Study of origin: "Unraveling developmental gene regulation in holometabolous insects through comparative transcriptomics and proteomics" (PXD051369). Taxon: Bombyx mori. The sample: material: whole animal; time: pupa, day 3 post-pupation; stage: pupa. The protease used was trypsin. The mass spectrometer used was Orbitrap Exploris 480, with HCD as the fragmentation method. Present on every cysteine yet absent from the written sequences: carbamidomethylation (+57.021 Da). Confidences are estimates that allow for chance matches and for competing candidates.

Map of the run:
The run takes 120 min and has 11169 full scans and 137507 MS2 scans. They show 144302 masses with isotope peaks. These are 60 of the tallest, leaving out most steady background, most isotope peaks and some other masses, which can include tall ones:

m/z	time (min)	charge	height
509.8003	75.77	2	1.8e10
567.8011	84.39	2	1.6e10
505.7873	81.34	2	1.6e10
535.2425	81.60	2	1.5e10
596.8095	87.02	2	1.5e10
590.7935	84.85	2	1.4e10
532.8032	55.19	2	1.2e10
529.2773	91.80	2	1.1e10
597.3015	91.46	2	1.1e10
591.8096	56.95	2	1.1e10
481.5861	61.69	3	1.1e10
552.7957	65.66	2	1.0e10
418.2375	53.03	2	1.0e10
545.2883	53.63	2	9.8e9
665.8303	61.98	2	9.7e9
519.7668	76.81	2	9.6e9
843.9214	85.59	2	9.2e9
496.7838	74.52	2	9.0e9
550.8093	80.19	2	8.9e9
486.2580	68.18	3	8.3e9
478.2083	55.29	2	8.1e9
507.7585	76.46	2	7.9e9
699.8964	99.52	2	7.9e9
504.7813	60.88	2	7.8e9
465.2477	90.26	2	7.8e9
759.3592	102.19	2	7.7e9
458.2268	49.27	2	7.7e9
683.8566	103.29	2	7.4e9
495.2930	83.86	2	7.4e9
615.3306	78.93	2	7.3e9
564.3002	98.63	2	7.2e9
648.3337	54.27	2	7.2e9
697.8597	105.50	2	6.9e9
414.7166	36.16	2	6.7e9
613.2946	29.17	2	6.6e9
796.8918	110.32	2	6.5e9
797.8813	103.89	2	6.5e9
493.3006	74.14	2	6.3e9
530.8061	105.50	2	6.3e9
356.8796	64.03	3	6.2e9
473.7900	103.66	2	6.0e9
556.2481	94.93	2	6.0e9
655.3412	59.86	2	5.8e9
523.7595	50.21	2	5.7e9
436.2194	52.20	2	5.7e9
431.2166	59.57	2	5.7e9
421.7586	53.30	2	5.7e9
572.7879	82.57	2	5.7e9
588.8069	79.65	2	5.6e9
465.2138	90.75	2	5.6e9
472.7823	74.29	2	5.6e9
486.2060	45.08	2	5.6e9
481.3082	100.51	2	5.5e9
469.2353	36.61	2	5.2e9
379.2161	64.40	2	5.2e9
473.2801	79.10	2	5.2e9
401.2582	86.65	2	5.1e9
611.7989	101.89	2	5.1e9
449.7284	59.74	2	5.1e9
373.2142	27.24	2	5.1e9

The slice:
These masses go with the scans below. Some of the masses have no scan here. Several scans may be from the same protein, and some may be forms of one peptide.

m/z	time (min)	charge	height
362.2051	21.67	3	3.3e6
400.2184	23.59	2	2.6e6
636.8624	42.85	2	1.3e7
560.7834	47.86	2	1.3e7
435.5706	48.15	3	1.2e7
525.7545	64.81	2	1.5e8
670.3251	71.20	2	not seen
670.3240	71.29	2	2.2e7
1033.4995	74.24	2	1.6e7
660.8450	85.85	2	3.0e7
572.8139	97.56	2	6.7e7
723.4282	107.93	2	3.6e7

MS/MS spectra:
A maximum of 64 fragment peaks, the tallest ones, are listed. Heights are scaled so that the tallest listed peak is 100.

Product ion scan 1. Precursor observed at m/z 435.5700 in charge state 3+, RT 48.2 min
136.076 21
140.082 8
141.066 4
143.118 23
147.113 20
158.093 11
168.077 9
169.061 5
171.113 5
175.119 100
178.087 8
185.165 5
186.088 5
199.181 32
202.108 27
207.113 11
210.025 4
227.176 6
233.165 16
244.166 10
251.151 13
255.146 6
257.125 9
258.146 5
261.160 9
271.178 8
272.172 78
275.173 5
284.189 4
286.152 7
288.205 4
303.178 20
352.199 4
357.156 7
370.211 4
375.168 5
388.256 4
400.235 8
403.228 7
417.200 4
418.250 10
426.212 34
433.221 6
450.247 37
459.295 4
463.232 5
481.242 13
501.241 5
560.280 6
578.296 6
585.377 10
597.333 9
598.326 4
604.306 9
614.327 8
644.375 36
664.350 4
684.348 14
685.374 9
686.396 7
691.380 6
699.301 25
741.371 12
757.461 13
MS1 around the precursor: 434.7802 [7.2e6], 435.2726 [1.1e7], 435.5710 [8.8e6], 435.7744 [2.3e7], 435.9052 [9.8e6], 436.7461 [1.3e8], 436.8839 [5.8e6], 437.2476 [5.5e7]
Interpretation: IHTEPILNDPR
Match confidence: confident
From: Signal recognition particle receptor subunit beta (778523, Q0N2R6)
Peak identities: 175.119 = y1, 272.172 = y2, 501.241 = y4, 614.327 = y5, 251.151 = b2, 352.199 = b3, 481.242 = b4, 578.296 = b5, 691.380 = b6, 158.093 = y1-NH3, 255.146 = y2-NH3, 463.232 = b4-H2O, 560.280 = b5-H2O

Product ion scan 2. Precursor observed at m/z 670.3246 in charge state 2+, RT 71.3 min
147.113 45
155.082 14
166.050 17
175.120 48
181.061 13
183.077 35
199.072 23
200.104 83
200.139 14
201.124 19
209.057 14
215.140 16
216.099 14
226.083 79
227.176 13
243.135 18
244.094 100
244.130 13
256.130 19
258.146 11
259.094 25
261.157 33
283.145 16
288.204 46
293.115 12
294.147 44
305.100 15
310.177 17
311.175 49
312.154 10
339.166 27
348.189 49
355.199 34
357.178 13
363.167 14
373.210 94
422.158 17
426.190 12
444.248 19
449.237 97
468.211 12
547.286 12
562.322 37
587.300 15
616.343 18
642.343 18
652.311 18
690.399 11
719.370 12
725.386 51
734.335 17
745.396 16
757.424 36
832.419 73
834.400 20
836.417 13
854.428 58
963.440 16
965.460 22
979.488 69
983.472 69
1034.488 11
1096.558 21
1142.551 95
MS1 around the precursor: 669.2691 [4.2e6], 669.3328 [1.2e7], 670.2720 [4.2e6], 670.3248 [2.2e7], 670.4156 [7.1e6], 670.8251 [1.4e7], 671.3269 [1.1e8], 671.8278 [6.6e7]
Interpretation: ENIEEYITSNK
Match confidence: confident
From: Signal recognition particle receptor subunit beta (778523, Q0N2R6)
Peak identities: 147.113 = y1, 261.157 = y2, 348.189 = y3, 449.237 = y4, 562.322 = y5, 725.386 = y6, 854.428 = y7, 983.472 = y8, 1096.558 = y9, 244.094 = b2, 357.178 = b3, 244.130 = y2-NH3, 836.417 = y7-H2O, 965.460 = y8-H2O, 226.083 = b2-H2O, 339.166 = b3-H2O, 468.211 = b4-H2O, 216.099 = a2, 422.158 = internal EEY

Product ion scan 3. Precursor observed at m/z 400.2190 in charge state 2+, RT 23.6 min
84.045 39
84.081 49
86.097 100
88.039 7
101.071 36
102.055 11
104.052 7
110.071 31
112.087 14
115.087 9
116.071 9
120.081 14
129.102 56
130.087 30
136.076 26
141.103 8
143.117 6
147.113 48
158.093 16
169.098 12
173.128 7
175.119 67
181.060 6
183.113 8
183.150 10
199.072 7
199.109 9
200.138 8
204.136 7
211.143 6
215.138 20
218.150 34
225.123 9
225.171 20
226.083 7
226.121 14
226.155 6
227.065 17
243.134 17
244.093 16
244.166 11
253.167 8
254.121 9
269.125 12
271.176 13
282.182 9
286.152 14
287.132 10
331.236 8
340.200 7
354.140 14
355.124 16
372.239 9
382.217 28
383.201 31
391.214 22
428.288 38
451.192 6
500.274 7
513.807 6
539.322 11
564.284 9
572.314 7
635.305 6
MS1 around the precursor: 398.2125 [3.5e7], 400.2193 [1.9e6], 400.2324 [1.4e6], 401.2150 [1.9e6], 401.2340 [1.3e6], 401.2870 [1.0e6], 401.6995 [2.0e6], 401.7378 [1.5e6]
Interpretation: QDQPLAK
Match confidence: confident
From: Signal recognition particle receptor subunit beta (778523, Q0N2R6)
Peak identities: 147.113 = y1, 218.150 = y2, 331.236 = y3, 428.288 = y4, 244.093 = b2, 129.102 = y1-H2O, 130.087 = y1-NH3, 200.138 = y2-H2O, 539.322 = y5-NH3, 226.083 = b2-H2O, 227.065 = b2-NH3, 354.140 = b3-H2O, 355.124 = b3-NH3, 451.192 = b4-H2O, 564.284 = b5-H2O, 101.071 = a1, 391.214 = prec-H2O 2+, 282.182 = internal PLA, 84.045 = imm. Q-NH3, 84.081 = imm. K-NH3, 86.097 = imm. L/I, 88.039 = imm. D

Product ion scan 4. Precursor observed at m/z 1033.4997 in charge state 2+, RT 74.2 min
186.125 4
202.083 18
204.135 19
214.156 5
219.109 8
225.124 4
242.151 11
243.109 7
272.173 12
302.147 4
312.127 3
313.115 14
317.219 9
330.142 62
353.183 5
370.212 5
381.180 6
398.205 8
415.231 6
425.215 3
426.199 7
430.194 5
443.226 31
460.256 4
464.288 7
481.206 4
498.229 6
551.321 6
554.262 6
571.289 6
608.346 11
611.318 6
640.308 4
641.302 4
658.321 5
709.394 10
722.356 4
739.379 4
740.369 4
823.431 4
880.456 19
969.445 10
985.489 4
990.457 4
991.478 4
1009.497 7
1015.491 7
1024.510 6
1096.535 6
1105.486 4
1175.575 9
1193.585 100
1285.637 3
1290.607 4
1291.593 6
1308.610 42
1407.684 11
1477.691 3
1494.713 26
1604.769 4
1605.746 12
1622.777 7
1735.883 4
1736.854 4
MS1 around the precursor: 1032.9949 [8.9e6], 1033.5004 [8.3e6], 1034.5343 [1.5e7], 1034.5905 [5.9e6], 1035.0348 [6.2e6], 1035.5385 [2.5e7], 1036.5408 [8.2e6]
Interpretation: SNQLQSVDPSEGNTGSFLGK isolated at M+1
Match confidence: confident
From: Signal recognition particle receptor subunit beta (778523, Q0N2R6)
Peak identities: 204.135 = y2, 317.219 = y3, 464.288 = y4, 551.321 = y5, 608.346 = y6, 709.394 = y7, 823.431 = y8, 880.456 = y9, 1009.497 = y10, 1096.535 = y11, 1193.585 = y12, 1308.610 = y13, 1407.684 = y14, 1494.713 = y15, 1622.777 = y16, 202.083 = b2, 330.142 = b3, 443.226 = b4, 571.289 = b5, 658.321 = b6, 186.125 = y2-H2O, 991.478 = y10-H2O, 1175.575 = y12-H2O, 1290.607 = y13-H2O, 1291.593 = y13-NH3, 1477.691 = y15-NH3, 1604.769 = y16-H2O, 1605.746 = y16-NH3, 312.127 = b3-H2O, 313.115 = b3-NH3, 425.215 = b4-H2O, 426.199 = b4-NH3, 554.262 = b5-NH3, 640.308 = b6-H2O, 739.379 = b7-H2O, 302.147 = a3, 415.231 = a4, 214.156 = internal QL-CO, 242.151 = internal QL, 243.109 = internal NQ, 370.212 = internal QLQ, 430.194 = internal QSVD

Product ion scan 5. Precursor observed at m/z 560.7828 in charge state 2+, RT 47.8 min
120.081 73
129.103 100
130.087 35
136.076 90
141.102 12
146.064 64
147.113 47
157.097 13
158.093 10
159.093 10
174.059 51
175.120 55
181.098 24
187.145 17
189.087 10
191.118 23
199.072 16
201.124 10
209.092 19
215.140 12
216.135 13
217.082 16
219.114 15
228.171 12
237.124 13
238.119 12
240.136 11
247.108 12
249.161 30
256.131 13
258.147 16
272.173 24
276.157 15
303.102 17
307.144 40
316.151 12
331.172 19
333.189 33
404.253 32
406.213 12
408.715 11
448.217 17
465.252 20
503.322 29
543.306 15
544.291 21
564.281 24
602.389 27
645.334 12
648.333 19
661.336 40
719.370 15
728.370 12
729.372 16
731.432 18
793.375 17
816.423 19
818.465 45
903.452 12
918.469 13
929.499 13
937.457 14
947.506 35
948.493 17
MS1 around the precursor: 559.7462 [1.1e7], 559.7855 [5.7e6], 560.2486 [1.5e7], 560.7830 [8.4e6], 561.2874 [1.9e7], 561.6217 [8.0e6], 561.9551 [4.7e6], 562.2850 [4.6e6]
Interpretation: [+42.0106]-MESEVVKEK
Match confidence: confident
From: Signal recognition particle receptor subunit beta (778523, Q0N2R6)
Peak identities: 147.113 = y1, 276.157 = y2, 404.253 = y3, 503.322 = y4, 602.389 = y5, 731.432 = y6, 818.465 = y7, 947.506 = y8, 174.059 = b1, 303.102 = b2, 129.103 = y1-H2O, 130.087 = y1-NH3, 258.147 = y2-H2O, 929.499 = y8-H2O, 465.252 = y8-H2O 2+, 146.064 = a1, 316.151 = internal SEV

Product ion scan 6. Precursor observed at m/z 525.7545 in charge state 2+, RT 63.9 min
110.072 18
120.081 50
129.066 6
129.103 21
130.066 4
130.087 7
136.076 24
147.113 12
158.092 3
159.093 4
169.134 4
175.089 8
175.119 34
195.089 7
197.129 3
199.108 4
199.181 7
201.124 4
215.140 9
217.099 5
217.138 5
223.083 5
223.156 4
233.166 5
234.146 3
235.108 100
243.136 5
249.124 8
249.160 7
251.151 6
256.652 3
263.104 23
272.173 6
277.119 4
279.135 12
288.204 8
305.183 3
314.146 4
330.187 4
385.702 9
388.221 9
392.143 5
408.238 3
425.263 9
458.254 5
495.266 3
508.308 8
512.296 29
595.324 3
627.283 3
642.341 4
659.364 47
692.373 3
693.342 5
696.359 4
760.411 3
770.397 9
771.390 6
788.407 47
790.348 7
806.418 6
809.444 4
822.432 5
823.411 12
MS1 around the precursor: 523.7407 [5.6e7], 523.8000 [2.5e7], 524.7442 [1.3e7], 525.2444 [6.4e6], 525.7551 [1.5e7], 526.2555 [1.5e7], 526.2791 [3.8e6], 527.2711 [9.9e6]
Interpretation: DFEFSHIR
Match confidence: confident
From: Signal recognition particle receptor subunit beta (778523, Q0N2R6)
Peak identities: 175.119 = y1, 288.204 = y2, 425.263 = y3, 512.296 = y4, 256.652 = y4 2+, 659.364 = y5, 330.187 = y5 2+, 788.407 = y6, 263.104 = b2, 392.143 = b3, 158.092 = y1-NH3, 408.238 = y3-NH3, 495.266 = y4-NH3, 642.341 = y5-NH3, 770.397 = y6-H2O, 385.702 = y6-H2O 2+, 235.108 = a2, 223.156 = internal HI-CO, 249.124 = internal FE-CO, 251.151 = internal HI, 277.119 = internal FE, 110.072 = imm. H, 120.081 = imm. F

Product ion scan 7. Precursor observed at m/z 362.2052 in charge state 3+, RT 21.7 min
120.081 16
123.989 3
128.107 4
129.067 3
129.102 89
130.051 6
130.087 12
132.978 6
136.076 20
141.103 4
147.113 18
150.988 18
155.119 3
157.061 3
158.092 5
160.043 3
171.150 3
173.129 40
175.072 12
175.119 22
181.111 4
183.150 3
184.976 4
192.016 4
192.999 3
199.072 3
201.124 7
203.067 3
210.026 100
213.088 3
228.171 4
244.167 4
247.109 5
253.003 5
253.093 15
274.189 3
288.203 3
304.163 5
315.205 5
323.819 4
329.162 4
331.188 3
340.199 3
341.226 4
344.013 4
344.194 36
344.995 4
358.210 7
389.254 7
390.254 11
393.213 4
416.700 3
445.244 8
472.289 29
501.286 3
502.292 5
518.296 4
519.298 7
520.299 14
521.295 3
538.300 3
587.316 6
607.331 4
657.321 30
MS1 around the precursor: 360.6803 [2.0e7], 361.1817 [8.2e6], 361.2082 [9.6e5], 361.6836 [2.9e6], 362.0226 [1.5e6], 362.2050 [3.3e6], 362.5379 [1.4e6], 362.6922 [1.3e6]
Interpretation: TVVKPDSPNK
Match confidence: confident
From: CSC1-like protein 2 (A0A8R2QX30)
Peak identities: 147.113 = y1, 358.210 = y3, 445.244 = y4, 657.321 = y6, 329.162 = y6 2+, 393.213 = y7 2+, 201.124 = b2, 129.102 = y1-H2O, 130.087 = y1-NH3, 340.199 = y3-H2O, 173.129 = a2

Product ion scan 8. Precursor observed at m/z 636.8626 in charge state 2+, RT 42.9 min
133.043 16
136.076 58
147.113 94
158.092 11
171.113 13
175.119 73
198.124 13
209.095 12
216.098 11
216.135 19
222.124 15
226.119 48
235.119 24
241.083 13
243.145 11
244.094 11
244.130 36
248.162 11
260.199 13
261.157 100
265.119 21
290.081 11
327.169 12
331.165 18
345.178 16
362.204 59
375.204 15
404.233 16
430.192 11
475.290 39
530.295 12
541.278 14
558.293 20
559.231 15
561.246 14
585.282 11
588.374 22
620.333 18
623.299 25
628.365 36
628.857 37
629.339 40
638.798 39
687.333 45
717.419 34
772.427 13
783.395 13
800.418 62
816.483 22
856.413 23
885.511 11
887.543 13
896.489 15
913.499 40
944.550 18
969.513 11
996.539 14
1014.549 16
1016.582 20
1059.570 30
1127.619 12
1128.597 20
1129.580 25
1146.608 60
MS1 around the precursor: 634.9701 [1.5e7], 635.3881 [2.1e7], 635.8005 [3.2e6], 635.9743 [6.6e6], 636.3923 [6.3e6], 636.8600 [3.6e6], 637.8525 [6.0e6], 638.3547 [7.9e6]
Interpretation: no peptide assigned

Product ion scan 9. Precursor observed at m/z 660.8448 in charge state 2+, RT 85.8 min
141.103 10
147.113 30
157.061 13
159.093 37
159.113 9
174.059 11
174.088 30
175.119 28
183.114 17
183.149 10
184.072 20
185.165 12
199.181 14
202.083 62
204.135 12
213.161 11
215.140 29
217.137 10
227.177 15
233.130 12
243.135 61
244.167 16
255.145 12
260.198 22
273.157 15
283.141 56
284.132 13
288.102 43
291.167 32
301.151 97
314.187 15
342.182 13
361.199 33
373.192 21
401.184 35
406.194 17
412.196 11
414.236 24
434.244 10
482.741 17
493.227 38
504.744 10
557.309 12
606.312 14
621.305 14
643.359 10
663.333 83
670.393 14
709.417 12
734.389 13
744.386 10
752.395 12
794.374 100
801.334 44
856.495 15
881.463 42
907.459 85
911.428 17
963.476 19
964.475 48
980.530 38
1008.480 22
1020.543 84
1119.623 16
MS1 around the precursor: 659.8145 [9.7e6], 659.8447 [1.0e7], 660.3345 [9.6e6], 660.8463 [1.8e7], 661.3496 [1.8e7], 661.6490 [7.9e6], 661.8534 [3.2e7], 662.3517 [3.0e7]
Interpretation: NSVLLMGLSDSGK
Match confidence: confident
From: Signal recognition particle receptor subunit beta (778523, Q0N2R6)
Peak identities: 147.113 = y1, 204.135 = y2, 291.167 = y3, 406.194 = y4, 493.227 = y5, 606.312 = y6, 663.333 = y7, 794.374 = y8, 907.459 = y9, 1020.543 = y10, 202.083 = b2, 301.151 = b3, 414.236 = b4, 184.072 = b2-H2O, 283.141 = b3-H2O, 174.088 = a2, 273.157 = a3, 185.165 = internal VL-CO, 199.181 = internal LL-CO, 213.161 = internal VL, 227.177 = internal LL

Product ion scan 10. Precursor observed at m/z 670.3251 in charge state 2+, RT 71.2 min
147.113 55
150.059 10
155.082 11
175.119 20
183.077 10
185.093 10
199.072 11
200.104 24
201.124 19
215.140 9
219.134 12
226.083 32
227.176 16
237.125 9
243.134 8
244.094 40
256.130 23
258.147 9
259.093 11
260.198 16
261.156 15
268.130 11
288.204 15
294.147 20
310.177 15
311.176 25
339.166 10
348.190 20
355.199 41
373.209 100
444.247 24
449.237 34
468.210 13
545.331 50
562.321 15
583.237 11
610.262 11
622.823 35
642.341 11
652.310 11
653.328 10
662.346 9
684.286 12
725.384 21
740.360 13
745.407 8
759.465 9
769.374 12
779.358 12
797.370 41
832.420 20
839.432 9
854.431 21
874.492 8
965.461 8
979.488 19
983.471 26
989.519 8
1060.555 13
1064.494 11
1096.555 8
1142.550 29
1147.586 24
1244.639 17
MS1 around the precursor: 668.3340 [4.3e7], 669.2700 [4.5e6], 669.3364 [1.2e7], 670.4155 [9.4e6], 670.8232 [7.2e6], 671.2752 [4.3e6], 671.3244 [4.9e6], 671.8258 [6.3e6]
The same precursor as scan 2 and at about the same time. The peaks in common include scan 2's y2, y3, y4, y5, y6, y7, y8 and y9.
Interpretation: ENIEEYITSNK
Match confidence: confident
From: Signal recognition particle receptor subunit beta (778523, Q0N2R6)
Peak identities: 147.113 = y1, 261.156 = y2, 348.190 = y3, 449.237 = y4, 562.321 = y5, 725.384 = y6, 854.431 = y7, 983.471 = y8, 1096.555 = y9, 244.094 = b2, 965.461 = y8-H2O, 226.083 = b2-H2O, 339.166 = b3-H2O, 468.210 = b4-H2O

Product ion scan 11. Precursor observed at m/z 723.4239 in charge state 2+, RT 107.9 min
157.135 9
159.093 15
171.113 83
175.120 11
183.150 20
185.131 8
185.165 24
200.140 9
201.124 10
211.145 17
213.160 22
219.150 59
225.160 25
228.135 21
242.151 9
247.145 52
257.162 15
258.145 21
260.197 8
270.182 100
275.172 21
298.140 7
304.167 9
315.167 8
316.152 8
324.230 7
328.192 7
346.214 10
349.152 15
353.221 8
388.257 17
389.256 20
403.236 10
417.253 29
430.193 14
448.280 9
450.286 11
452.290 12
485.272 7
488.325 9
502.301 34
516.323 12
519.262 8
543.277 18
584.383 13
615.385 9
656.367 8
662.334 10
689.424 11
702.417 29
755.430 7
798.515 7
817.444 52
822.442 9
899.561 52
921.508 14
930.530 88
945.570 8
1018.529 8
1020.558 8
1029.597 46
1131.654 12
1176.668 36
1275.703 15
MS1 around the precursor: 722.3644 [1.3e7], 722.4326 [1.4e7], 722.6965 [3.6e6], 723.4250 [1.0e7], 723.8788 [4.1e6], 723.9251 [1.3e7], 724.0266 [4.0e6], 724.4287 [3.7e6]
Interpretation: GIVFVIDSINIQK
Match confidence: confident
From: Signal recognition particle receptor subunit beta (778523, Q0N2R6)
Peak identities: 275.172 = y2, 388.257 = y3, 502.301 = y4, 615.385 = y5, 702.417 = y6, 817.444 = y7, 930.530 = y8, 1029.597 = y9, 1176.668 = y10, 171.113 = b2, 270.182 = b3, 417.253 = b4, 516.323 = b5, 257.162 = y2-H2O, 258.145 = y2-NH3, 485.272 = y4-NH3, 389.256 = a4, 488.325 = a5, 185.165 = internal IV-CO, 200.140 = internal IN-CO, 201.124 = internal SI, 213.160 = internal IV, 219.150 = internal VF-CO, 228.135 = internal IN, 242.151 = internal IQ, 247.145 = internal VF, 298.140 = internal IDS-H2O, 315.167 = internal SIN, 316.152 = internal IDS, 346.214 = internal VFV, 430.193 = internal DSIN

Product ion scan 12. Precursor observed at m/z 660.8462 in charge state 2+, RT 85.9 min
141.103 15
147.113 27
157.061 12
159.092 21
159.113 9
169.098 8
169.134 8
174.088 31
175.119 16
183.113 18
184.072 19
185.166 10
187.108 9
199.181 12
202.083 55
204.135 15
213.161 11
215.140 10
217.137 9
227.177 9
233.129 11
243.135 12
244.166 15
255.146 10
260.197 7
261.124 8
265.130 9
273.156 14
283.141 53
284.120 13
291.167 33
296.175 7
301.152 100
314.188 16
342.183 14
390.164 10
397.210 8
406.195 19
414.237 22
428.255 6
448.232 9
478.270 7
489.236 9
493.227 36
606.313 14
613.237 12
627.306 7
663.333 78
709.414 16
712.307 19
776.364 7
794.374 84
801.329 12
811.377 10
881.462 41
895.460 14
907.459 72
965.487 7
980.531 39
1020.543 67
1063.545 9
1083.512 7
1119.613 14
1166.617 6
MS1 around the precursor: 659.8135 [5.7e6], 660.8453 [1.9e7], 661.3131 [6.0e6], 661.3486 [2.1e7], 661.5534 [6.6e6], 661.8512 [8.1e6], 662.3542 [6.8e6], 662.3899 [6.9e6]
The same precursor as scan 9 and at about the same time. Recurring here: scan 9's y3, y4, y5, y6, y7, y8, y9 and y10.
Interpretation: NSVLLMGLSDSGK
Match confidence: confident
From: Signal recognition particle receptor subunit beta (778523, Q0N2R6)
Peak identities: 147.113 = y1, 204.135 = y2, 291.167 = y3, 406.195 = y4, 493.227 = y5, 606.313 = y6, 663.333 = y7, 794.374 = y8, 907.459 = y9, 1020.543 = y10, 1119.613 = y11, 202.083 = b2, 301.152 = b3, 414.237 = b4, 187.108 = y2-NH3, 776.364 = y8-H2O, 184.072 = b2-H2O, 283.141 = b3-H2O, 397.210 = b4-NH3, 174.088 = a2, 273.156 = a3, 185.166 = internal VL-CO, 199.181 = internal LL-CO, 213.161 = internal VL, 227.177 = internal LL

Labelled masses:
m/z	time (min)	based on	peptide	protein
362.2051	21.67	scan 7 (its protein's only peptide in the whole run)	TVVKPDSPNK	CSC1-like protein 2 (A0A8R2QX30) (rests on one peptide)
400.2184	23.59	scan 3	QDQPLAK	Signal recognition particle receptor subunit beta (Q0N2R6)
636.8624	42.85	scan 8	unassigned	-
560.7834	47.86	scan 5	[+42.0106]-MESEVVKEK	Signal recognition particle receptor subunit beta (Q0N2R6)
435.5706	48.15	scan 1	IHTEPILNDPR	Signal recognition particle receptor subunit beta (Q0N2R6)
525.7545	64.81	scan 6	DFEFSHIR	Signal recognition particle receptor subunit beta (Q0N2R6)
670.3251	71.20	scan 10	ENIEEYITSNK	Signal recognition particle receptor subunit beta (Q0N2R6)
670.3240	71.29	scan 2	ENIEEYITSNK	Signal recognition particle receptor subunit beta (Q0N2R6)
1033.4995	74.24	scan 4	SNQLQSVDPSEGNTGSFLGK isolated at M+1	Signal recognition particle receptor subunit beta (Q0N2R6)
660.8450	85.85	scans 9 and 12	NSVLLMGLSDSGK	Signal recognition particle receptor subunit beta (Q0N2R6)
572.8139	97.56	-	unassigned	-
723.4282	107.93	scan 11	GIVFVIDSINIQK	Signal recognition particle receptor subunit beta (Q0N2R6)

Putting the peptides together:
- Scans 1, 2, 3, 4, 5, 6, 9, 10, 11 and 12: 8 peptides of Signal recognition particle receptor subunit beta (778523, Q0N2R6). These scans cover residues 1-20, 48-60, 81-91, 118-130, 162-168, 189-208 and 212-219 of its 280 residues.